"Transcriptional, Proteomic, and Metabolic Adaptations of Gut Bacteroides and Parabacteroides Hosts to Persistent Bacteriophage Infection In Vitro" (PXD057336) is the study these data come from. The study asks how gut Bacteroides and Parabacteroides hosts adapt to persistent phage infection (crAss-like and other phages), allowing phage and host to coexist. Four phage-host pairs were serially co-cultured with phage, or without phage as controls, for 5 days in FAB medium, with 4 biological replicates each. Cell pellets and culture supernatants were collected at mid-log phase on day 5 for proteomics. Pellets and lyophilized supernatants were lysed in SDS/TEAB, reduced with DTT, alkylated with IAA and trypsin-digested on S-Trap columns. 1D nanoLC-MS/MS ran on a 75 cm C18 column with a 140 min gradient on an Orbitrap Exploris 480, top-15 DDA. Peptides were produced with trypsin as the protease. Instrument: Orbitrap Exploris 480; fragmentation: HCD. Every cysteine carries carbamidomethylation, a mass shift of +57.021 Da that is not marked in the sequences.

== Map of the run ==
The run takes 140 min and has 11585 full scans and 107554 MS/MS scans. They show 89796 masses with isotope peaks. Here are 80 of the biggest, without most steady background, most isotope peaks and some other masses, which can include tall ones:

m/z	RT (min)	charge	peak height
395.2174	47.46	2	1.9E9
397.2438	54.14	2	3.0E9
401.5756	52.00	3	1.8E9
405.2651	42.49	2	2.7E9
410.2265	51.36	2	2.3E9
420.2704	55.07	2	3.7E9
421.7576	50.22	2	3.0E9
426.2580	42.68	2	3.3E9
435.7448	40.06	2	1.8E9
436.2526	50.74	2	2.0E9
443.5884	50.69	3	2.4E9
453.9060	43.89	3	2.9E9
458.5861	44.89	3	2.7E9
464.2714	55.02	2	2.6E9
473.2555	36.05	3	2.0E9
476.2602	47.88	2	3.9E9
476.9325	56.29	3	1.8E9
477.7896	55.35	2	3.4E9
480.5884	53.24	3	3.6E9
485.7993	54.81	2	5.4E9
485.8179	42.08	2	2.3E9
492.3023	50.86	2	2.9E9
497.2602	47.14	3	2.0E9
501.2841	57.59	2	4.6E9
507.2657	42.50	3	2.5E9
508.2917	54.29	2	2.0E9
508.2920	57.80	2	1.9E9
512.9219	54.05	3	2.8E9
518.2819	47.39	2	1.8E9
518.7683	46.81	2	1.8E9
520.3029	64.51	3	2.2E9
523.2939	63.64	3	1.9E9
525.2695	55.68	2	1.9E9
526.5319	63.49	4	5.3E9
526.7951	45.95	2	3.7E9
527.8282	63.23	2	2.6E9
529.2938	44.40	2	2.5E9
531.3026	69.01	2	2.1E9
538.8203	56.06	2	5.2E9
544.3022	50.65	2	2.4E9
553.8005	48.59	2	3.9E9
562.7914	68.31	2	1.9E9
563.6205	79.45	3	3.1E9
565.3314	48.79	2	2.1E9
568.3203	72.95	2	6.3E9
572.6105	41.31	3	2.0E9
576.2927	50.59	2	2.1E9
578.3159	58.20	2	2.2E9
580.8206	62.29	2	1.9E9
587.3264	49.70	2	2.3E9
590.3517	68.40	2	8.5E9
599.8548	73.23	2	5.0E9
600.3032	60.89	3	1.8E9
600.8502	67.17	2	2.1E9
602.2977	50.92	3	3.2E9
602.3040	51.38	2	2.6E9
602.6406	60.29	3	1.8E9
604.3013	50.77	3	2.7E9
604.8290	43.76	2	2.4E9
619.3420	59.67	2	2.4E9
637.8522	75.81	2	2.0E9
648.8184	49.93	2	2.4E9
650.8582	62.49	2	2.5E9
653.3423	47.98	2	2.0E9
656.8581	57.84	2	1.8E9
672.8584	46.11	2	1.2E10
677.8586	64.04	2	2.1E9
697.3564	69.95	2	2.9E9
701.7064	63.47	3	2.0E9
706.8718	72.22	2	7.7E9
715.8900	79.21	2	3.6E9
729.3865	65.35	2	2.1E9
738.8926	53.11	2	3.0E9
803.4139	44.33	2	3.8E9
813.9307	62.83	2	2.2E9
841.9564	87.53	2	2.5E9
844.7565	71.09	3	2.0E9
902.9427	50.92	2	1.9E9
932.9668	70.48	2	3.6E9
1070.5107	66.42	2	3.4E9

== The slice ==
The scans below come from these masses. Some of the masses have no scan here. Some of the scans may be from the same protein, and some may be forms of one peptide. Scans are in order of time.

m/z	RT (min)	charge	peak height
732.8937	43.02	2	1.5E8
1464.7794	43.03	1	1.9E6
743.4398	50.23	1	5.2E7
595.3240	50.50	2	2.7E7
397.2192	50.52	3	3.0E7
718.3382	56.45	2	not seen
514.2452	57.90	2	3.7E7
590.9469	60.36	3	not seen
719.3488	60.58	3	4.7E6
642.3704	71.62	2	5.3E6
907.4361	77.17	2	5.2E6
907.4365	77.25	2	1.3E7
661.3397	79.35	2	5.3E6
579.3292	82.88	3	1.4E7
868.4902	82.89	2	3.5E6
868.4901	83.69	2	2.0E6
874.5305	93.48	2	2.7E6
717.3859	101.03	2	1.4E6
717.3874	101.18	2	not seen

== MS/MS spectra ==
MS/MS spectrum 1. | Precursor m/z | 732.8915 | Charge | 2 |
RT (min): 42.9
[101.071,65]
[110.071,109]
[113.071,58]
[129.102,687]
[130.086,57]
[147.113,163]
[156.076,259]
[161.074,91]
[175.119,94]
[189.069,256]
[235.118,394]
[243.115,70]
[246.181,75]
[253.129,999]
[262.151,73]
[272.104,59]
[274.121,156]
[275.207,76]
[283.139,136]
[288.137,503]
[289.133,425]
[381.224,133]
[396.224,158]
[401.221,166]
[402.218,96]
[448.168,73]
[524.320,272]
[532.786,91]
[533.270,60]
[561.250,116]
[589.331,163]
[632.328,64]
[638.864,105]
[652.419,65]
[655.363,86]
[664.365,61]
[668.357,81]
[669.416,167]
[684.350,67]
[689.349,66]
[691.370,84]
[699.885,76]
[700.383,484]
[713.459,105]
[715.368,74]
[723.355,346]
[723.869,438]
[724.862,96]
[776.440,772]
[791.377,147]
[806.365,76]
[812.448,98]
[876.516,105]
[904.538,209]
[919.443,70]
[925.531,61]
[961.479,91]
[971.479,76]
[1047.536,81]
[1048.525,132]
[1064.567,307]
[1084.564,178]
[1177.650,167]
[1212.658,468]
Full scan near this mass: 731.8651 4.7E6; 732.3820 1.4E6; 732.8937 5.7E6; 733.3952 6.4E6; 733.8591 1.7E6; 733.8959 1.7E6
Best hit: EMAEKYPELVKK (90%)
What each peak is:
[101.071,65] ?
[110.071,109] ?
[113.071,58] ?
[129.102,687] y1-H2O
[130.086,57] y1-NH3
[147.113,163] y1
[156.076,259] ?
[161.074,91] ?
[175.119,94] ?
[189.069,256] ?
[235.118,394] ?
[243.115,70] ?
[246.181,75] ?
[253.129,999] ?
[262.151,73] ?
[272.104,59] ?
[274.121,156] ?
[275.207,76] y2
[283.139,136] ?
[288.137,503] ?
[289.133,425] ?
[381.224,133] ?
[396.224,158] ?
[401.221,166] ?
[402.218,96] ?
[448.168,73] ?
[524.320,272] ?
[532.786,91] ?
[533.270,60] ?
[561.250,116] ?
[589.331,163] ?
[632.328,64] ?
[638.864,105] ?
[652.419,65] ?
[655.363,86] ?
[664.365,61] ?
[668.357,81] ?
[669.416,167] ?
[684.350,67] ?
[689.349,66] ?
[691.370,84] ?
[699.885,76] ?
[700.383,484] ?
[713.459,105] y6
[715.368,74] ?
[723.355,346] ?
[723.869,438] ?
[724.862,96] ?
[776.440,772] ?
[791.377,147] ?
[806.365,76] ?
[812.448,98] ?
[876.516,105] y7
[904.538,209] ?
[919.443,70] ?
[925.531,61] ?
[961.479,91] ?
[971.479,76] ?
[1047.536,81] ?
[1048.525,132] ?
[1064.567,307] ?
[1084.564,178] ?
[1177.650,167] ?
[1212.658,468] ?

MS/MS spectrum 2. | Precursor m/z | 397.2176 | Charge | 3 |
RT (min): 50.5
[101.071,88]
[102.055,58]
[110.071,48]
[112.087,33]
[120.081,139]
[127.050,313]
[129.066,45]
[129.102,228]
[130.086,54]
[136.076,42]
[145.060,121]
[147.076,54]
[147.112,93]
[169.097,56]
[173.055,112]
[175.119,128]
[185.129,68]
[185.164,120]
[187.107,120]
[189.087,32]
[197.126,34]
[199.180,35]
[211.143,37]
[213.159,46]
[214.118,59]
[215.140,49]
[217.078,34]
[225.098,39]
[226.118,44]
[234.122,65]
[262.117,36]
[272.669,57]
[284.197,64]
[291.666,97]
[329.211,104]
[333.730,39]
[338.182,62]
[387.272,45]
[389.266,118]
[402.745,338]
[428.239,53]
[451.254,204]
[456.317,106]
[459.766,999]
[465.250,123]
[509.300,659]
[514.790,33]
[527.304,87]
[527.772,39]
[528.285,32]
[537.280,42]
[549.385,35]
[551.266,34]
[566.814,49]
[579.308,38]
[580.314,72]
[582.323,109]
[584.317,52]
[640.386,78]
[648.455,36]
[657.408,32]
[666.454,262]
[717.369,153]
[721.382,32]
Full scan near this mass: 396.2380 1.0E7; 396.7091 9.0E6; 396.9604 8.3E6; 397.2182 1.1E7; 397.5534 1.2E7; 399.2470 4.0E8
Best hit: GDVNFLVNRR (99%)
What each peak is:
[101.071,88] ?
[102.055,58] ?
[110.071,48] ?
[112.087,33] Imm-R-NH3
[120.081,139] Imm-F
[127.050,313] ?
[129.066,45] ?
[129.102,228] ?
[130.086,54] ?
[136.076,42] ?
[145.060,121] a2
[147.076,54] ?
[147.112,93] ?
[169.097,56] ?
[173.055,112] b2
[175.119,128] y1
[185.129,68] ?
[185.164,120] int. LV-CO
[187.107,120] ?
[189.087,32] ?
[197.126,34] ?
[199.180,35] ?
[211.143,37] ?
[213.159,46] int. LV
[214.118,59] int. VN
[215.140,49] ?
[217.078,34] ?
[225.098,39] ?
[226.118,44] ?
[234.122,65] int. NF-CO
[262.117,36] int. NF
[272.669,57] y4^2
[284.197,64] ?
[291.666,97] ?
[329.211,104] y5^2
[333.730,39] ?
[338.182,62] ?
[387.272,45] ?
[389.266,118] ?
[402.745,338] y6^2
[428.239,53] y3-NH3
[451.254,204] y7-NH3^2
[456.317,106] ?
[459.766,999] y7^2
[465.250,123] ?
[509.300,659] y8^2
[514.790,33] ?
[527.304,87] y4-NH3
[527.772,39] ?
[528.285,32] ?
[537.280,42] ?
[549.385,35] ?
[551.266,34] ?
[566.814,49] y9^2
[579.308,38] ?
[580.314,72] ?
[582.323,109] ?
[584.317,52] ?
[640.386,78] y5-NH3
[648.455,36] ?
[657.408,32] y5
[666.454,262] ?
[717.369,153] ?
[721.382,32] ?

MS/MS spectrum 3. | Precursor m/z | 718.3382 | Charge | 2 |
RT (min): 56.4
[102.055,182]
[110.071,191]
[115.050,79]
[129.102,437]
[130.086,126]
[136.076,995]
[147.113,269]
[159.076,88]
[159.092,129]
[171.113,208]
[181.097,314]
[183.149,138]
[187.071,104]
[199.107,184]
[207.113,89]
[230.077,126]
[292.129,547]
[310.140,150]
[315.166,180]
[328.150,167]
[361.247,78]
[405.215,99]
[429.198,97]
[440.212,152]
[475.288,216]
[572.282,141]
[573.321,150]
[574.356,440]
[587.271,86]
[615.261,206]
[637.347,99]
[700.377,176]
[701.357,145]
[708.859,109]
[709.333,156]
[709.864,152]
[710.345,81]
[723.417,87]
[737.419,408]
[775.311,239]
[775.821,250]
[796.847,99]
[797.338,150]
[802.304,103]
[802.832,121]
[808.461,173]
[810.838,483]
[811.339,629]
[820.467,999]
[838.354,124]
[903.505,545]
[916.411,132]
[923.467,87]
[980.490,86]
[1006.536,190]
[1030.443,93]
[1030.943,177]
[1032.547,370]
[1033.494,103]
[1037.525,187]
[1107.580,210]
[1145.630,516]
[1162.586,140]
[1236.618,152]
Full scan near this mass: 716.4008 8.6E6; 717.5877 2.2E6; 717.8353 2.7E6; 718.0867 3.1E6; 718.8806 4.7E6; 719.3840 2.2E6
Best hit: no peptide assigned
A peptide near this m/z would explain some peaks: KADGSSYEANCATHGAPLGGDAYVNTIK/4 at m/z 717.59, with 147.11 is y1, 315.17 is b3, 361.25 is y3, 475.29 is y4, 574.36 is y5, 737.42 is y6, 808.46 is y7, 838.35 is b8, 1037.53 is y10

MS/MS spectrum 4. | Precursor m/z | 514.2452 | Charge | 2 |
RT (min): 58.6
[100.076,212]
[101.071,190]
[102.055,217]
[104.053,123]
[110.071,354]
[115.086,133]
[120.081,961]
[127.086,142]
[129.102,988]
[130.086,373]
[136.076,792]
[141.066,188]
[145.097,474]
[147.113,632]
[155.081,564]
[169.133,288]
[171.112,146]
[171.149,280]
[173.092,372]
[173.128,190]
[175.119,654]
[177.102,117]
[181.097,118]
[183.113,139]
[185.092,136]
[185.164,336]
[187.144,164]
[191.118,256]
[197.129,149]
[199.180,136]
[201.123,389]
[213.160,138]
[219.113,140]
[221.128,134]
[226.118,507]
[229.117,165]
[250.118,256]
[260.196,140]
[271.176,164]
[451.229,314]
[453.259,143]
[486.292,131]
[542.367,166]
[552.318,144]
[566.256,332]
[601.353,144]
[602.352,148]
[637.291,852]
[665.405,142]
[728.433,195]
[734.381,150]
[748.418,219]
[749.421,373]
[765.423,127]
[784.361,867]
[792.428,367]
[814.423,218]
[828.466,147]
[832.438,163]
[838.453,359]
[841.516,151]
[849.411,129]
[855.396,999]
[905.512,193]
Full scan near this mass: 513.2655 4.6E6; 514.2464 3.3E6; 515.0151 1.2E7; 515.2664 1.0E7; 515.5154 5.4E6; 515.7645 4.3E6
Best hit: ATAFADFER (99%)
What each peak is:
[100.076,212] ?
[101.071,190] ?
[102.055,217] Imm-E
[104.053,123] ?
[110.071,354] ?
[115.086,133] ?
[120.081,961] Imm-F
[127.086,142] ?
[129.102,988] ?
[130.086,373] ?
[136.076,792] ?
[141.066,188] ?
[145.097,474] a2
[147.113,632] ?
[155.081,564] b2-H2O
[169.133,288] ?
[171.112,146] ?
[171.149,280] ?
[173.092,372] b2
[173.128,190] ?
[175.119,654] y1
[177.102,117] ?
[181.097,118] ?
[183.113,139] ?
[185.092,136] ?
[185.164,336] ?
[187.144,164] ?
[191.118,256] ?
[197.129,149] ?
[199.180,136] ?
[201.123,389] ?
[213.160,138] ?
[219.113,140] ?
[221.128,134] ?
[226.118,507] b3-H2O
[229.117,165] ?
[250.118,256] ?
[260.196,140] ?
[271.176,164] ?
[451.229,314] y3
[453.259,143] ?
[486.292,131] ?
[542.367,166] ?
[552.318,144] ?
[566.256,332] y4
[601.353,144] ?
[602.352,148] ?
[637.291,852] y5
[665.405,142] ?
[728.433,195] ?
[734.381,150] ?
[748.418,219] ?
[749.421,373] ?
[765.423,127] ?
[784.361,867] y6
[792.428,367] ?
[814.423,218] ?
[828.466,147] ?
[832.438,163] ?
[838.453,359] ?
[841.516,151] ?
[849.411,129] ?
[855.396,999] y7
[905.512,193] ?

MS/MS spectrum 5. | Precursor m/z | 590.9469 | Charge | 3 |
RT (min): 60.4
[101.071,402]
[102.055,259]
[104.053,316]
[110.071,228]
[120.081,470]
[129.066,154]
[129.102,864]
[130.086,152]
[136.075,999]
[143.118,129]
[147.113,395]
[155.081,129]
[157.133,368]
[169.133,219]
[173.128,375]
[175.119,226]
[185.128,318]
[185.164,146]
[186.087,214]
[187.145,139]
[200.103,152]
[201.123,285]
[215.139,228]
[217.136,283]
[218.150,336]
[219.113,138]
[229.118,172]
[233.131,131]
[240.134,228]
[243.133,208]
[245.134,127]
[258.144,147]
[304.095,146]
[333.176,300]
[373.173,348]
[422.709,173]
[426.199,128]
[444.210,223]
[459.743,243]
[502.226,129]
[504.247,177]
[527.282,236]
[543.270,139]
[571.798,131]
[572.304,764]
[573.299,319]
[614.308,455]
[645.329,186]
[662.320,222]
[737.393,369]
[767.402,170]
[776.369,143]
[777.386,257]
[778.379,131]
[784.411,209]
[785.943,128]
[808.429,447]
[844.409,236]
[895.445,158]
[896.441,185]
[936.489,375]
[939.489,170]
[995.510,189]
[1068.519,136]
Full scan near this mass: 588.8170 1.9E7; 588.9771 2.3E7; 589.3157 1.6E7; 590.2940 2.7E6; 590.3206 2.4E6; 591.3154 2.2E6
Best hit: QALDVEDTDGIAAMGHK (90%)
What each peak is:
[101.071,402] a1
[102.055,259] Imm-E
[104.053,316] Imm-M
[110.071,228] Imm-H
[120.081,470] ?
[129.066,154] ?
[129.102,864] y1-H2O
[130.086,152] y1-NH3
[136.075,999] ?
[143.118,129] ?
[147.113,395] y1
[155.081,129] ?
[157.133,368] ?
[169.133,219] ?
[173.128,375] ?
[175.119,226] ?
[185.128,318] ?
[185.164,146] ?
[186.087,214] ?
[187.145,139] ?
[200.103,152] b2
[201.123,285] ?
[215.139,228] ?
[217.136,283] ?
[218.150,336] ?
[219.113,138] ?
[229.118,172] ?
[233.131,131] ?
[240.134,228] ?
[243.133,208] ?
[245.134,127] ?
[258.144,147] ?
[304.095,146] ?
[333.176,300] ?
[373.173,348] ?
[422.709,173] ?
[426.199,128] ?
[444.210,223] ?
[459.743,243] ?
[502.226,129] ?
[504.247,177] ?
[527.282,236] b5
[543.270,139] y5
[571.798,131] ?
[572.304,764] ?
[573.299,319] ?
[614.308,455] y6
[645.329,186] ?
[662.320,222] ?
[737.393,369] ?
[767.402,170] ?
[776.369,143] ?
[777.386,257] ?
[778.379,131] ?
[784.411,209] y8
[785.943,128] ?
[808.429,447] ?
[844.409,236] ?
[895.445,158] ?
[896.441,185] ?
[936.489,375] ?
[939.489,170] ?
[995.510,189] ?
[1068.519,136] ?

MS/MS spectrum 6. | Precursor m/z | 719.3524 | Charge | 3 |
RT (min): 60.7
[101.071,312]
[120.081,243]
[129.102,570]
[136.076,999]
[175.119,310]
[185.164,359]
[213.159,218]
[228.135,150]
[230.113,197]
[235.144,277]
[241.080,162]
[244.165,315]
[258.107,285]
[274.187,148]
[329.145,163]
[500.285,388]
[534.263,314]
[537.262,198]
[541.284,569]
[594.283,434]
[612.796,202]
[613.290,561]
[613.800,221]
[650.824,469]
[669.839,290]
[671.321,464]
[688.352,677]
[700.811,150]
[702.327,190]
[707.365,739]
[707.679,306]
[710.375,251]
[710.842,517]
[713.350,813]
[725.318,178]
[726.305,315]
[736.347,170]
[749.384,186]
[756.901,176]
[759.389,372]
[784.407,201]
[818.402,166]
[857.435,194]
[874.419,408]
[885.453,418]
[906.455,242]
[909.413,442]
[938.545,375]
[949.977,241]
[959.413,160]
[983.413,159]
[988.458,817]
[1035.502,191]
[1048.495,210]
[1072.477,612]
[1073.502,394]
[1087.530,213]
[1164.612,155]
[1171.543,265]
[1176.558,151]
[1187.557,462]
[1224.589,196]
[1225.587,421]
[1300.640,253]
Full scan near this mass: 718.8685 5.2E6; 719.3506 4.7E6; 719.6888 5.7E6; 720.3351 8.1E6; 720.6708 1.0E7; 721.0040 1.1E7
Best hit: QEANSNVLLNGMTLHNGTSR (99%)
What each peak is:
[101.071,312] a1
[120.081,243] ?
[129.102,570] ?
[136.076,999] ?
[175.119,310] y1
[185.164,359] ?
[213.159,218] ?
[228.135,150] ?
[230.113,197] a2
[235.144,277] ?
[241.080,162] b2-NH3
[244.165,315] ?
[258.107,285] b2
[274.187,148] ?
[329.145,163] b3
[500.285,388] ?
[534.263,314] y5
[537.262,198] y10^2
[541.284,569] ?
[594.283,434] y11^2
[612.796,202] ?
[613.290,561] ?
[613.800,221] ?
[650.824,469] y12^2
[669.839,290] ?
[671.321,464] y6
[688.352,677] ?
[700.811,150] ?
[702.327,190] ?
[707.365,739] y13^2
[707.679,306] ?
[710.375,251] ?
[710.842,517] ?
[713.350,813] precursor-H2O^3
[725.318,178] b7-H2O
[726.305,315] b7-NH3
[736.347,170] ?
[749.384,186] ?
[756.901,176] y14^2
[759.389,372] ?
[784.407,201] y7
[818.402,166] ?
[857.435,194] y16^2
[874.419,408] ?
[885.453,418] y8
[906.455,242] ?
[909.413,442] ?
[938.545,375] ?
[949.977,241] y18^2
[959.413,160] ?
[983.413,159] ?
[988.458,817] ?
[1035.502,191] ?
[1048.495,210] ?
[1072.477,612] ?
[1073.502,394] ?
[1087.530,213] ?
[1164.612,155] ?
[1171.543,265] ?
[1176.558,151] ?
[1187.557,462] y11
[1224.589,196] ?
[1225.587,421] ?
[1300.640,253] y12
Looks chimeric with: KLASYADCYVNDAFGTAHR/3 at m/z 720.34, with 541.28 is y5, 688.35 is y6, 749.38 is b7, 759.39 is y7, 874.42 is y8, 909.41 is b8, 988.46 is y9, 1072.48 is b9, 1087.53 is y10, 1171.54 is b10

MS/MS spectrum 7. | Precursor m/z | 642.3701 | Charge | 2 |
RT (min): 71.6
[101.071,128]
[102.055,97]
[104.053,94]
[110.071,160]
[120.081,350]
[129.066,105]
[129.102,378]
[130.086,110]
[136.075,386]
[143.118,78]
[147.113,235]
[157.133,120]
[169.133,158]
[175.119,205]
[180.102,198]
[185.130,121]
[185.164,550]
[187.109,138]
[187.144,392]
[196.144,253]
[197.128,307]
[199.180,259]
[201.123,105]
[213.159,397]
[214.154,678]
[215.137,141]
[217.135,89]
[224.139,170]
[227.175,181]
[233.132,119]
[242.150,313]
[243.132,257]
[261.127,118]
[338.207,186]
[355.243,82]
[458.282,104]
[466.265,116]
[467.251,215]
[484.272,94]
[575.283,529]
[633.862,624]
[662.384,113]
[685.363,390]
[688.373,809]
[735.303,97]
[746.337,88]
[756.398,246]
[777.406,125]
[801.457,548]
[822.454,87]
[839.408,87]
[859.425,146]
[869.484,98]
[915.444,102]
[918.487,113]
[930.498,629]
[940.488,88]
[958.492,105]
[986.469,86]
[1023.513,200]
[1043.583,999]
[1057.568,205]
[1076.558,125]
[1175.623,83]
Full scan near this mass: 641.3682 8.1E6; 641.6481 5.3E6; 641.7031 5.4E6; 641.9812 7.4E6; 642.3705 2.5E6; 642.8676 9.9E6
Best hit: VLIVLEDGAQAR (90%)
What each peak is:
[101.071,128] Imm-Q
[102.055,97] Imm-E
[104.053,94] ?
[110.071,160] ?
[120.081,350] ?
[129.066,105] ?
[129.102,378] ?
[130.086,110] ?
[136.075,386] ?
[143.118,78] ?
[147.113,235] ?
[157.133,120] ?
[169.133,158] ?
[175.119,205] y1
[180.102,198] ?
[185.130,121] ?
[185.164,550] a2
[187.109,138] ?
[187.144,392] ?
[196.144,253] ?
[197.128,307] ?
[199.180,259] ?
[201.123,105] ?
[213.159,397] b2
[214.154,678] ?
[215.137,141] ?
[217.135,89] ?
[224.139,170] ?
[227.175,181] ?
[233.132,119] ?
[242.150,313] ?
[243.132,257] ?
[261.127,118] ?
[338.207,186] ?
[355.243,82] ?
[458.282,104] ?
[466.265,116] ?
[467.251,215] ?
[484.272,94] ?
[575.283,529] ?
[633.862,624] ?
[662.384,113] ?
[685.363,390] ?
[688.373,809] ?
[735.303,97] ?
[746.337,88] y7
[756.398,246] ?
[777.406,125] ?
[801.457,548] ?
[822.454,87] ?
[839.408,87] ?
[859.425,146] y8
[869.484,98] ?
[915.444,102] ?
[918.487,113] ?
[930.498,629] ?
[940.488,88] y9-H2O
[958.492,105] y9
[986.469,86] ?
[1023.513,200] ?
[1043.583,999] ?
[1057.568,205] ?
[1076.558,125] ?
[1175.623,83] ?
Looks chimeric with: QILEIISQNAR/2 at m/z 642.87, with 242.15 is b2, 484.27 is b4, 688.37 is y6, 801.46 is y7, 930.50 is y8, 1043.58 is y9

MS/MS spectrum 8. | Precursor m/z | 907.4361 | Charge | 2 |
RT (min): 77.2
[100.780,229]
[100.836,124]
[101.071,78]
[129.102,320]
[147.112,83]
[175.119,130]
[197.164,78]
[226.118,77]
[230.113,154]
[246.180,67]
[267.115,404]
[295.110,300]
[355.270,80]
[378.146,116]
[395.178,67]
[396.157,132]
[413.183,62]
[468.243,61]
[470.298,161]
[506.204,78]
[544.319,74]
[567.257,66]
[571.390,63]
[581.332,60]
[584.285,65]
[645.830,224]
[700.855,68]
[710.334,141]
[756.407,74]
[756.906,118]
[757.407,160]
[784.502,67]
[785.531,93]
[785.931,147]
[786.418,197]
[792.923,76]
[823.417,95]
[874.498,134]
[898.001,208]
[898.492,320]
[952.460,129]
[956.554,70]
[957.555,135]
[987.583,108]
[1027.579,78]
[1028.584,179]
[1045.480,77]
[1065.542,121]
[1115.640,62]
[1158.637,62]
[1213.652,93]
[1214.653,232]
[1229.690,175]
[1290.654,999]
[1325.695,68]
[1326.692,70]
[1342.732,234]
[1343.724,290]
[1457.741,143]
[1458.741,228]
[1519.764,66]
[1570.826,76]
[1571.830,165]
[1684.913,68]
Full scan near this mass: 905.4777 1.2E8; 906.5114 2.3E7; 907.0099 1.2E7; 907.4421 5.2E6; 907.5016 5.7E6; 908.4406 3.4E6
Best hit: MYTQPQLEIYADDVK (99%)
What each peak is:
[100.780,229] ?
[100.836,124] ?
[101.071,78] Imm-Q
[129.102,320] y1-H2O
[147.112,83] y1
[175.119,130] ?
[197.164,78] ?
[226.118,77] ?
[230.113,154] ?
[246.180,67] y2
[267.115,404] a2
[295.110,300] b2
[355.270,80] ?
[378.146,116] b3-H2O
[395.178,67] ?
[396.157,132] b3
[413.183,62] ?
[468.243,61] int. PQLE
[470.298,161] ?
[506.204,78] b4-H2O
[544.319,74] ?
[567.257,66] ?
[571.390,63] ?
[581.332,60] int. PQLEI
[584.285,65] ?
[645.830,224] y11^2
[700.855,68] y12-H2O^2
[710.334,141] y6
[756.407,74] ?
[756.906,118] ?
[757.407,160] ?
[784.502,67] ?
[785.531,93] ?
[785.931,147] ?
[786.418,197] ?
[792.923,76] ?
[823.417,95] y7
[874.498,134] ?
[898.001,208] ?
[898.492,320] ?
[952.460,129] y8
[956.554,70] ?
[957.555,135] ?
[987.583,108] ?
[1027.579,78] ?
[1028.584,179] ?
[1045.480,77] ?
[1065.542,121] y9
[1115.640,62] ?
[1158.637,62] ?
[1213.652,93] ?
[1214.653,232] ?
[1229.690,175] ?
[1290.654,999] y11
[1325.695,68] ?
[1326.692,70] ?
[1342.732,234] ?
[1343.724,290] ?
[1457.741,143] ?
[1458.741,228] ?
[1519.764,66] y13
[1570.826,76] ?
[1571.830,165] ?
[1684.913,68] ?
Looks chimeric with: KLLDQGEAGDNVGLLLR/2 at m/z 906.00, with 175.12 is y1, 355.27 is b3, 470.30 is b4, 571.39 is y5, 784.50 is y7, 956.55 is y9, 1027.58 is y10, 1213.65 is y12

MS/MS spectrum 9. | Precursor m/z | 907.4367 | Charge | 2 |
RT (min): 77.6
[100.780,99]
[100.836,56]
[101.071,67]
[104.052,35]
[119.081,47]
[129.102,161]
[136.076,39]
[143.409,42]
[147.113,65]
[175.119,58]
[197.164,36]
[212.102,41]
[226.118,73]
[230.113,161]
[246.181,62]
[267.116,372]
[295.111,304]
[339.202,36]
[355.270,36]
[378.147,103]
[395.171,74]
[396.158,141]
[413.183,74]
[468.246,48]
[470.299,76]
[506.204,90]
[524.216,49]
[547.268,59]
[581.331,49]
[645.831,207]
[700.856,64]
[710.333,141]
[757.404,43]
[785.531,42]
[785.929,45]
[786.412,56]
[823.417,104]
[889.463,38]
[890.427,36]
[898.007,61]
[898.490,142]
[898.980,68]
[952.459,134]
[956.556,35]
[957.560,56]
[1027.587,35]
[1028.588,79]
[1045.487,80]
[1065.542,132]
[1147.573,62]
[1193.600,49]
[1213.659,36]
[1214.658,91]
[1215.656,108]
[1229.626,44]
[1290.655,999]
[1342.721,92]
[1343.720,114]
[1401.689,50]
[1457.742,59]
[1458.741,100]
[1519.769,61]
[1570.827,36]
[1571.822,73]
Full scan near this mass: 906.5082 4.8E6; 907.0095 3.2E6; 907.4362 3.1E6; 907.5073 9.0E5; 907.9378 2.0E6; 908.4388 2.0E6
Same precursor as scan 8 and at about the same time. Recurring here: scan 8's y2, y6, y7, y8, y9, y11, y11^2 and y13.
Best hit: MYTQPQLEIYADDVK (99%)
What each peak is:
[100.780,99] ?
[100.836,56] ?
[101.071,67] Imm-Q
[104.052,35] Imm-M
[119.081,47] ?
[129.102,161] y1-H2O
[136.076,39] Imm-Y
[143.409,42] ?
[147.113,65] y1
[175.119,58] ?
[197.164,36] ?
[212.102,41] int. TQ-H2O
[226.118,73] int. QP
[230.113,161] int. TQ
[246.181,62] y2
[267.116,372] a2
[295.111,304] b2
[339.202,36] int. PQL
[355.270,36] ?
[378.147,103] b3-H2O
[395.171,74] ?
[396.158,141] b3
[413.183,74] ?
[468.246,48] int. PQLE
[470.299,76] ?
[506.204,90] b4-H2O
[524.216,49] b4
[547.268,59] y5
[581.331,49] int. PQLEI
[645.831,207] y11^2
[700.856,64] y12-H2O^2
[710.333,141] y6
[757.404,43] ?
[785.531,42] ?
[785.929,45] ?
[786.412,56] ?
[823.417,104] y7
[889.463,38] ?
[890.427,36] ?
[898.007,61] ?
[898.490,142] ?
[898.980,68] ?
[952.459,134] y8
[956.556,35] ?
[957.560,56] ?
[1027.587,35] ?
[1028.588,79] ?
[1045.487,80] ?
[1065.542,132] y9
[1147.573,62] ?
[1193.600,49] y10
[1213.659,36] ?
[1214.658,91] ?
[1215.656,108] ?
[1229.626,44] ?
[1290.655,999] y11
[1342.721,92] ?
[1343.720,114] ?
[1401.689,50] y12-NH3
[1457.742,59] ?
[1458.741,100] ?
[1519.769,61] y13
[1570.827,36] ?
[1571.822,73] ?
Looks chimeric with: KLLDQGEAGDNVGLLLR/2 at m/z 906.00, with 175.12 is y1, 355.27 is b3, 470.30 is b4, 956.56 is y9, 1027.59 is y10, 1213.66 is y12

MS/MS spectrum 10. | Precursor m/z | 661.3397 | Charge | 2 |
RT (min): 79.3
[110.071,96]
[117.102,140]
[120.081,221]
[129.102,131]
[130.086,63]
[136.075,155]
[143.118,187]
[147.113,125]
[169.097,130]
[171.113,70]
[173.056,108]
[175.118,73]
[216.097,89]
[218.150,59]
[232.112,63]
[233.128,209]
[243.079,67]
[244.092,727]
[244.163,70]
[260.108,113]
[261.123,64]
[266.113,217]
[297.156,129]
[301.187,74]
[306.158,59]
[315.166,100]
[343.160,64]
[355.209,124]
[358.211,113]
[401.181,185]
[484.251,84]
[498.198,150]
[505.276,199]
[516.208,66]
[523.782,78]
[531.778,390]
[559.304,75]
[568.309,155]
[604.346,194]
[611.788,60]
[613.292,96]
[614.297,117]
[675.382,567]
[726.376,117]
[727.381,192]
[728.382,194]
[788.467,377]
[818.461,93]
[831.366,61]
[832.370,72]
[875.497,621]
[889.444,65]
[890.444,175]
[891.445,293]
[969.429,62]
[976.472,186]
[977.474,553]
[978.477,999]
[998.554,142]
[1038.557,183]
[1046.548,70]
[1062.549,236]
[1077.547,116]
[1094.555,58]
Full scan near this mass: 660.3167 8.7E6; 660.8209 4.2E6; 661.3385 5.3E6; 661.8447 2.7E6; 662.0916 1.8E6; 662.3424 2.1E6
Best hit: EGPYSLAVFGGPK (99%)
What each peak is:
[110.071,96] ?
[117.102,140] ?
[120.081,221] Imm-F
[129.102,131] y1-H2O
[130.086,63] y1-NH3
[136.075,155] Imm-Y
[143.118,187] ?
[147.113,125] y1
[169.097,130] ?
[171.113,70] ?
[173.056,108] ?
[175.118,73] ?
[216.097,89] ?
[218.150,59] ?
[232.112,63] ?
[233.128,209] ?
[243.079,67] ?
[244.092,727] ?
[244.163,70] y2
[260.108,113] ?
[261.123,64] ?
[266.113,217] b3-H2O
[297.156,129] ?
[301.187,74] y3
[306.158,59] ?
[315.166,100] ?
[343.160,64] ?
[355.209,124] ?
[358.211,113] y4
[401.181,185] ?
[484.251,84] ?
[498.198,150] ?
[505.276,199] y5
[516.208,66] b5-H2O
[523.782,78] ?
[531.778,390] ?
[559.304,75] y11-H2O^2
[568.309,155] y11^2
[604.346,194] y6
[611.788,60] ?
[613.292,96] ?
[614.297,117] ?
[675.382,567] y7
[726.376,117] ?
[727.381,192] ?
[728.382,194] ?
[788.467,377] y8
[818.461,93] ?
[831.366,61] ?
[832.370,72] ?
[875.497,621] y9
[889.444,65] ?
[890.444,175] ?
[891.445,293] ?
[969.429,62] ?
[976.472,186] ?
[977.474,553] ?
[978.477,999] ?
[998.554,142] ?
[1038.557,183] y10
[1046.548,70] ?
[1062.549,236] ?
[1077.547,116] ?
[1094.555,58] ?

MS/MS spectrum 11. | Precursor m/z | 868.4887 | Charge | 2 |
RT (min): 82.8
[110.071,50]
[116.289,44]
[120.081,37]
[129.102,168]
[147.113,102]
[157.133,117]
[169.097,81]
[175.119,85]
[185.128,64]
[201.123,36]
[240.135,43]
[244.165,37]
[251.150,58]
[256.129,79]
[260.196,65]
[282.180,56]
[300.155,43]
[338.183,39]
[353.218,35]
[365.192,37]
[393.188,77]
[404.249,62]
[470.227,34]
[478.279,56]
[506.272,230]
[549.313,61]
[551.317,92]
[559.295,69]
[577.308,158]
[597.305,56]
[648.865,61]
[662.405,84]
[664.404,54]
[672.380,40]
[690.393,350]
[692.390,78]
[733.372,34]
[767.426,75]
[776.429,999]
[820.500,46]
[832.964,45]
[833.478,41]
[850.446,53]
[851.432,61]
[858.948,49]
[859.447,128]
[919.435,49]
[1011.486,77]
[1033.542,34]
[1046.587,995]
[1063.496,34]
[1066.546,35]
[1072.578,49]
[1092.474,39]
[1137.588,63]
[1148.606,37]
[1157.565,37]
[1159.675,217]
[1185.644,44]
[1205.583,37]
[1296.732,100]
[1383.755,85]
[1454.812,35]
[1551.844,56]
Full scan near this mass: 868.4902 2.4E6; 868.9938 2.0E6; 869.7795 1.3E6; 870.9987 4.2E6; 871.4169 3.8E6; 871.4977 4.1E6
Best hit: ALPASHLPEGVIFGSLK (99%)
What each peak is:
[110.071,50] Imm-H
[116.289,44] ?
[120.081,37] Imm-F
[129.102,168] y1-H2O
[147.113,102] y1
[157.133,117] a2
[169.097,81] int. PA
[175.119,85] ?
[185.128,64] b2
[201.123,36] int. SL
[240.135,43] ?
[244.165,37] ?
[251.150,58] int. HL
[256.129,79] int. PAS
[260.196,65] y2
[282.180,56] b3
[300.155,43] ?
[338.183,39] int. SHL
[353.218,35] b4
[365.192,37] ?
[393.188,77] int. PASH
[404.249,62] y4
[470.227,34] ?
[478.279,56] ?
[506.272,230] int. PASHL
[549.313,61] a6
[551.317,92] y5
[559.295,69] b6-H2O
[577.308,158] b6
[597.305,56] ?
[648.865,61] y12^2
[662.405,84] ?
[664.404,54] y6
[672.380,40] b7-H2O
[690.393,350] b7
[692.390,78] y13^2
[733.372,34] ?
[767.426,75] y15-H2O^2
[776.429,999] y15^2
[820.500,46] y8
[832.964,45] y16^2
[833.478,41] ?
[850.446,53] ?
[851.432,61] ?
[858.948,49] ?
[859.447,128] ?
[919.435,49] ?
[1011.486,77] ?
[1033.542,34] ?
[1046.587,995] y10
[1063.496,34] ?
[1066.546,35] ?
[1072.578,49] b11
[1092.474,39] ?
[1137.588,63] ?
[1148.606,37] ?
[1157.565,37] ?
[1159.675,217] y11
[1185.644,44] b12
[1205.583,37] ?
[1296.732,100] y12
[1383.755,85] y13
[1454.812,35] y14
[1551.844,56] y15

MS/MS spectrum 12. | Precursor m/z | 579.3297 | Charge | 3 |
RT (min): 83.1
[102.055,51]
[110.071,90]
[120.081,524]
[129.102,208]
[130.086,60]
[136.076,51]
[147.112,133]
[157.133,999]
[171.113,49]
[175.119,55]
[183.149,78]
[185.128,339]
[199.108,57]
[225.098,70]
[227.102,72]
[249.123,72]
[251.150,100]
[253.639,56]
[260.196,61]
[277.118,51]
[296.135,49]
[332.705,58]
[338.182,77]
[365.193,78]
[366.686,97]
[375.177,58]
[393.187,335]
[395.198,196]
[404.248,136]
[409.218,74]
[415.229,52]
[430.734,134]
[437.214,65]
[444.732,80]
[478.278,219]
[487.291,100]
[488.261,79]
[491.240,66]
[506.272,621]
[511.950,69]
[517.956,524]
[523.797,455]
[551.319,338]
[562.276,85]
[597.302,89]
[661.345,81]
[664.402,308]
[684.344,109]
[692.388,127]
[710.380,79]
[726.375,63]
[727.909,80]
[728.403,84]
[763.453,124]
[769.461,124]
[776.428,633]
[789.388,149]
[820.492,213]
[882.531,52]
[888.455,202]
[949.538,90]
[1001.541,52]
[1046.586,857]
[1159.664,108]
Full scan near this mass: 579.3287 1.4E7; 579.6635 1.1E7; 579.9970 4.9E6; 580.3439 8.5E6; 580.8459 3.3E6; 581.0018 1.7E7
Same neutral mass as scan 11, in a different charge state and at about the same time. Recurring here: scan 11's y4, y5, y6, y8, y10, y11, y13^2 and y15^2.
Best hit: ALPASHLPEGVIFGSLK (99%)
What each peak is:
[102.055,51] Imm-E
[110.071,90] Imm-H
[120.081,524] Imm-F
[129.102,208] y1-H2O
[130.086,60] y1-NH3
[136.076,51] ?
[147.112,133] y1
[157.133,999] a2
[171.113,49] ?
[175.119,55] ?
[183.149,78] ?
[185.128,339] b2
[199.108,57] int. PE-CO
[225.098,70] int. SH
[227.102,72] int. PE
[249.123,72] ?
[251.150,100] int. HL
[253.639,56] ?
[260.196,61] y2
[277.118,51] ?
[296.135,49] int. ASH
[332.705,58] y6^2
[338.182,77] int. SHL
[365.193,78] ?
[366.686,97] ?
[375.177,58] ?
[393.187,335] int. PASH
[395.198,196] ?
[404.248,136] y4
[409.218,74] int. ASHL
[415.229,52] ?
[430.734,134] ?
[437.214,65] ?
[444.732,80] ?
[478.278,219] ?
[487.291,100] ?
[488.261,79] ?
[491.240,66] ?
[506.272,621] int. PASHL
[511.950,69] ?
[517.956,524] y15^3
[523.797,455] y10^2
[551.319,338] y5
[562.276,85] ?
[597.302,89] ?
[661.345,81] ?
[664.402,308] y6
[684.344,109] ?
[692.388,127] y13^2
[710.380,79] ?
[726.375,63] ?
[727.909,80] y14^2
[728.403,84] ?
[763.453,124] ?
[769.461,124] ?
[776.428,633] y15^2
[789.388,149] ?
[820.492,213] y8
[882.531,52] ?
[888.455,202] ?
[949.538,90] y9
[1001.541,52] ?
[1046.586,857] y10
[1159.664,108] y11

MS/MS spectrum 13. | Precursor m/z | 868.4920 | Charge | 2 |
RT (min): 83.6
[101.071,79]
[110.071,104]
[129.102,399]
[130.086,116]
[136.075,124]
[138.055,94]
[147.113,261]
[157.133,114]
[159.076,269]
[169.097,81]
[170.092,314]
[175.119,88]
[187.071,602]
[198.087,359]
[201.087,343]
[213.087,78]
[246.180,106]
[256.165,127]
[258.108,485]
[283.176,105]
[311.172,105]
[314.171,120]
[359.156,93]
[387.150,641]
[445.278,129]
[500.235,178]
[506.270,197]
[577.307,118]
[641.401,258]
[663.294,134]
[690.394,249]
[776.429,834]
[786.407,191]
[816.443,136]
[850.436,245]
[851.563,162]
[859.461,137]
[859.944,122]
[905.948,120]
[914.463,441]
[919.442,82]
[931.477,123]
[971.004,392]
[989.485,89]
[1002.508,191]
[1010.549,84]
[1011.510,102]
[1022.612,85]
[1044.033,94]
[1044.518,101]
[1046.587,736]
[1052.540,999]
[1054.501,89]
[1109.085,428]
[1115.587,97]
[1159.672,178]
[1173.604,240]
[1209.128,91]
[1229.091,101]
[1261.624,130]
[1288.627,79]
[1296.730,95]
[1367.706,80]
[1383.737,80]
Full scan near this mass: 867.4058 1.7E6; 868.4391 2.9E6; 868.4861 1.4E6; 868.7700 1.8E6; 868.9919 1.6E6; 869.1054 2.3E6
The same neutral mass as scan 12, in a different charge state. The peaks in common include that scan's y1, y10, y11 and y15^2.
Best hit: ALPASHLPEGVIFGSLK (90%)
What each peak is:
[101.071,79] ?
[110.071,104] Imm-H
[129.102,399] y1-H2O
[130.086,116] y1-NH3
[136.075,124] ?
[138.055,94] ?
[147.113,261] y1
[157.133,114] a2
[159.076,269] ?
[169.097,81] ?
[170.092,314] ?
[175.119,88] ?
[187.071,602] ?
[198.087,359] ?
[201.087,343] ?
[213.087,78] ?
[246.180,106] ?
[256.165,127] ?
[258.108,485] ?
[283.176,105] ?
[311.172,105] ?
[314.171,120] ?
[359.156,93] ?
[387.150,641] ?
[445.278,129] ?
[500.235,178] ?
[506.270,197] int. PASHL
[577.307,118] b6
[641.401,258] ?
[663.294,134] ?
[690.394,249] b7
[776.429,834] y15^2
[786.407,191] ?
[816.443,136] ?
[850.436,245] ?
[851.563,162] ?
[859.461,137] ?
[859.944,122] ?
[905.948,120] ?
[914.463,441] ?
[919.442,82] ?
[931.477,123] ?
[971.004,392] ?
[989.485,89] ?
[1002.508,191] ?
[1010.549,84] ?
[1011.510,102] ?
[1022.612,85] ?
[1044.033,94] ?
[1044.518,101] ?
[1046.587,736] y10
[1052.540,999] ?
[1054.501,89] ?
[1109.085,428] ?
[1115.587,97] ?
[1159.672,178] y11
[1173.604,240] ?
[1209.128,91] ?
[1229.091,101] ?
[1261.624,130] ?
[1288.627,79] ?
[1296.730,95] y12
[1367.706,80] ?
[1383.737,80] ?
Looks chimeric with: DAAEIYIQQGRQDLADEELAQVK/3 at m/z 868.43, with 187.07 is b2, 246.18 is y2, 258.11 is b3, 387.15 is b4, 445.28 is y4, 500.24 is b5, 663.29 is b6, 816.44 is y7, 931.48 is y8, 1002.51 is y9, 1115.59 is y10

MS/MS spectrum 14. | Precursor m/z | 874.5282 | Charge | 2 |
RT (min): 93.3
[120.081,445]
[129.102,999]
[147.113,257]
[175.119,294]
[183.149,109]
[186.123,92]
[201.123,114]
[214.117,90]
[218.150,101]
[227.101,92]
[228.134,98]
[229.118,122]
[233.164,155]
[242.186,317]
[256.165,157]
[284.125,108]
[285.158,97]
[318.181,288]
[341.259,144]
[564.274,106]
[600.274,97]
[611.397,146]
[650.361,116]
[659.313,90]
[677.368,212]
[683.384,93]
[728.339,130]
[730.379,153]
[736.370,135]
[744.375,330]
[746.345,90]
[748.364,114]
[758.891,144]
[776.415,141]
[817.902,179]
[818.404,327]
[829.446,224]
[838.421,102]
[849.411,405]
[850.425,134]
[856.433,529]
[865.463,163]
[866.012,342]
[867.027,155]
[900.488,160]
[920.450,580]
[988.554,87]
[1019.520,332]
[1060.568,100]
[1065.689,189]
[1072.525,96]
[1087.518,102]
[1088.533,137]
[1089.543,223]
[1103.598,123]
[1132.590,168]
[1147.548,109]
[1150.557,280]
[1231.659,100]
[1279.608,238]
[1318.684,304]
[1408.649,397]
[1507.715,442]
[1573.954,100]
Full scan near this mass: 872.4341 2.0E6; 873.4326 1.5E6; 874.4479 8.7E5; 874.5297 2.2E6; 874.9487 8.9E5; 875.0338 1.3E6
Best hit: NVALERPIQLVNILR (90%)
What each peak is:
[120.081,445] ?
[129.102,999] ?
[147.113,257] ?
[175.119,294] y1
[183.149,109] ?
[186.123,92] a2
[201.123,114] ?
[214.117,90] b2
[218.150,101] ?
[227.101,92] ?
[228.134,98] ?
[229.118,122] ?
[233.164,155] ?
[242.186,317] ?
[256.165,157] ?
[284.125,108] ?
[285.158,97] b3
[318.181,288] ?
[341.259,144] ?
[564.274,106] ?
[600.274,97] ?
[611.397,146] y10^2
[650.361,116] ?
[659.313,90] ?
[677.368,212] ?
[683.384,93] b6
[728.339,130] ?
[730.379,153] ?
[736.370,135] ?
[744.375,330] ?
[746.345,90] ?
[748.364,114] ?
[758.891,144] ?
[776.415,141] ?
[817.902,179] ?
[818.404,327] ?
[829.446,224] ?
[838.421,102] ?
[849.411,405] ?
[850.425,134] ?
[856.433,529] ?
[865.463,163] ?
[866.012,342] precursor-NH3^2
[867.027,155] ?
[900.488,160] ?
[920.450,580] ?
[988.554,87] ?
[1019.520,332] ?
[1060.568,100] ?
[1065.689,189] y9
[1072.525,96] ?
[1087.518,102] ?
[1088.533,137] ?
[1089.543,223] ?
[1103.598,123] ?
[1132.590,168] ?
[1147.548,109] ?
[1150.557,280] ?
[1231.659,100] ?
[1279.608,238] ?
[1318.684,304] ?
[1408.649,397] ?
[1507.715,442] ?
[1573.954,100] b14

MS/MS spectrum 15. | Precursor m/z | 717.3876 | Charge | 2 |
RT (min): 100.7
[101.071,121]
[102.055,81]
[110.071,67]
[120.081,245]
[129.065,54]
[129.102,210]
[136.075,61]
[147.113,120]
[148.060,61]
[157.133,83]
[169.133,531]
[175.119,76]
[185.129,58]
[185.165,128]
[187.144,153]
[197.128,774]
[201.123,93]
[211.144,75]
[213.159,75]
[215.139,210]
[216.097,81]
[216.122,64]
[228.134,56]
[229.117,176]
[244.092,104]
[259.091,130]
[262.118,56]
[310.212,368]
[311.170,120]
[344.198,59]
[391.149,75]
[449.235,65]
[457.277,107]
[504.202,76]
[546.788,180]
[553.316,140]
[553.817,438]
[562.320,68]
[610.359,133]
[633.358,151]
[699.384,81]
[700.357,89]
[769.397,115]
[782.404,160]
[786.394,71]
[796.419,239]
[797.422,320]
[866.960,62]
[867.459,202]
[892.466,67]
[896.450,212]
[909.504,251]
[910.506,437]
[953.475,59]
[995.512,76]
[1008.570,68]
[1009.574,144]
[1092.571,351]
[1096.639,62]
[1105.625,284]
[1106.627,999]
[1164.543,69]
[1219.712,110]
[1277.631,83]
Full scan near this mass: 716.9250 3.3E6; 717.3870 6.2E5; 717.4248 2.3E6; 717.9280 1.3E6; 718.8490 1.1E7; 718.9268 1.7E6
Best hit: LDIPVNPYEVFK (99%)
What each peak is:
[101.071,121] ?
[102.055,81] Imm-E
[110.071,67] ?
[120.081,245] Imm-F
[129.065,54] ?
[129.102,210] y1-H2O
[136.075,61] Imm-Y
[147.113,120] y1
[148.060,61] ?
[157.133,83] ?
[169.133,531] ?
[175.119,76] ?
[185.129,58] ?
[185.165,128] ?
[187.144,153] ?
[197.128,774] ?
[201.123,93] a2
[211.144,75] ?
[213.159,75] ?
[215.139,210] ?
[216.097,81] ?
[216.122,64] ?
[228.134,56] ?
[229.117,176] b2
[244.092,104] ?
[259.091,130] ?
[262.118,56] ?
[310.212,368] ?
[311.170,120] ?
[344.198,59] ?
[391.149,75] ?
[449.235,65] ?
[457.277,107] ?
[504.202,76] ?
[546.788,180] y9^2
[553.316,140] ?
[553.817,438] ?
[562.320,68] ?
[610.359,133] ?
[633.358,151] ?
[699.384,81] ?
[700.357,89] ?
[769.397,115] ?
[782.404,160] y6
[786.394,71] ?
[796.419,239] ?
[797.422,320] ?
[866.960,62] ?
[867.459,202] ?
[892.466,67] ?
[896.450,212] y7
[909.504,251] ?
[910.506,437] ?
[953.475,59] ?
[995.512,76] y8
[1008.570,68] ?
[1009.574,144] ?
[1092.571,351] y9
[1096.639,62] ?
[1105.625,284] ?
[1106.627,999] ?
[1164.543,69] ?
[1219.712,110] ?
[1277.631,83] ?
Looks chimeric with: LTLPVLYALNSTK/2 at m/z 716.92, with 215.14 is b2, 449.24 is y4, 562.32 is y5, 633.36 is y6, 796.42 is y7, 909.50 is y8, 1008.57 is y9, 1105.63 is y10

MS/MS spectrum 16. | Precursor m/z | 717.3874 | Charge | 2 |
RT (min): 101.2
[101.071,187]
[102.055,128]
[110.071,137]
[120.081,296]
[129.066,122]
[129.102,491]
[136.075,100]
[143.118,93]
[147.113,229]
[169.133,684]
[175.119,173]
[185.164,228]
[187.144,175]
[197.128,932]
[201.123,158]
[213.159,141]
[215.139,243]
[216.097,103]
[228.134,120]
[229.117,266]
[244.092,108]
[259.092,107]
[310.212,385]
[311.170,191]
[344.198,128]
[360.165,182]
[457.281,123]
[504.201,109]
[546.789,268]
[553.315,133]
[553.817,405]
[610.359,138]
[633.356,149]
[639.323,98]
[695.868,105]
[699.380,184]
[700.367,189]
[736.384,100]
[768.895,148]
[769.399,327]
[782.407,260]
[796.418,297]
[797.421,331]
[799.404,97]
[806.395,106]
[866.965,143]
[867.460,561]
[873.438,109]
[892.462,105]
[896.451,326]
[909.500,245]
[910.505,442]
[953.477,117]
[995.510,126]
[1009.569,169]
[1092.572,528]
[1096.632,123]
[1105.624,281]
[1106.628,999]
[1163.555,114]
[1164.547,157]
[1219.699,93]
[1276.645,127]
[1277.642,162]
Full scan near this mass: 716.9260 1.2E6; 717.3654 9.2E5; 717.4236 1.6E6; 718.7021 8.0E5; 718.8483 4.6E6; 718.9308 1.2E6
Same precursor as scan 15 and at about the same time. Recurring here: scan 15's b2, y1, y6, y7, y8, y9 and y9^2.
Best hit: LDIPVNPYEVFK (99%)
What each peak is:
[101.071,187] ?
[102.055,128] Imm-E
[110.071,137] ?
[120.081,296] Imm-F
[129.066,122] ?
[129.102,491] y1-H2O
[136.075,100] Imm-Y
[143.118,93] ?
[147.113,229] y1
[169.133,684] ?
[175.119,173] ?
[185.164,228] ?
[187.144,175] ?
[197.128,932] ?
[201.123,158] a2
[213.159,141] ?
[215.139,243] ?
[216.097,103] ?
[228.134,120] ?
[229.117,266] b2
[244.092,108] ?
[259.092,107] ?
[310.212,385] ?
[311.170,191] ?
[344.198,128] ?
[360.165,182] ?
[457.281,123] ?
[504.201,109] ?
[546.789,268] y9^2
[553.315,133] ?
[553.817,405] ?
[610.359,138] ?
[633.356,149] ?
[639.323,98] ?
[695.868,105] ?
[699.380,184] ?
[700.367,189] ?
[736.384,100] ?
[768.895,148] ?
[769.399,327] ?
[782.407,260] y6
[796.418,297] ?
[797.421,331] ?
[799.404,97] ?
[806.395,106] ?
[866.965,143] ?
[867.460,561] ?
[873.438,109] ?
[892.462,105] ?
[896.451,326] y7
[909.500,245] ?
[910.505,442] ?
[953.477,117] ?
[995.510,126] y8
[1009.569,169] ?
[1092.572,528] y9
[1096.632,123] ?
[1105.624,281] ?
[1106.628,999] ?
[1163.555,114] ?
[1164.547,157] ?
[1219.699,93] ?
[1276.645,127] ?
[1277.642,162] ?
Looks chimeric with: AGSSNPVFILDEIDKVSSDR/3 at m/z 717.03, with 129.07 is b2, 175.12 is y1, 216.10 is b3, 806.40 is y7, 873.44 is b9, 1163.56 is y10

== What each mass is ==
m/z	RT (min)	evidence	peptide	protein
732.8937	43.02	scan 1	EMAEKYPELVKK	sufD
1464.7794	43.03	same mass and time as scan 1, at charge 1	EMAEKYPELVKK	sufD
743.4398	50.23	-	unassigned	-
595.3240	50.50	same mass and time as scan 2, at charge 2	GDVNFLVNRR	sufD
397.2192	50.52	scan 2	GDVNFLVNRR	sufD
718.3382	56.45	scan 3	unassigned	-
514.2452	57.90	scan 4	ATAFADFER	sufD
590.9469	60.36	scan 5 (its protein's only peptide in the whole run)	QALDVEDTDGIAAMGHK	histidine kinase (A0A415A6Y8) (rests on one peptide)
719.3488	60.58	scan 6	QEANSNVLLNGMTLHNGTSR	sufD
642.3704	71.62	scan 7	VLIVLEDGAQAR	sufD
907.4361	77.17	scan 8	MYTQPQLEIYADDVK	sufD
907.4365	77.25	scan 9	MYTQPQLEIYADDVK	sufD
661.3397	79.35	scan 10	EGPYSLAVFGGPK	Outer membrane protein beta-barrel domain-containing protein (A0A6N2U3H0)
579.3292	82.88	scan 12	ALPASHLPEGVIFGSLK	sufD
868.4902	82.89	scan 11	ALPASHLPEGVIFGSLK	sufD
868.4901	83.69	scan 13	ALPASHLPEGVIFGSLK	sufD
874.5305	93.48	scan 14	NVALERPIQLVNILR	sufD
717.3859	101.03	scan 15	LDIPVNPYEVFK	sufD
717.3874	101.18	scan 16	LDIPVNPYEVFK	sufD

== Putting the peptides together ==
- Scans 1, 2, 4, 6, 7, 8, 9, 11, 12, 13, 14, 15 and 16: 9 peptides of FeS cluster assembly protein SufD (sufD, A0A6N2X2F4, Bacteroides intestinalis). These scans cover residues 31-39, 70-81, 103-131, 163-199, 250-269 and 358-372 of its 447 residues.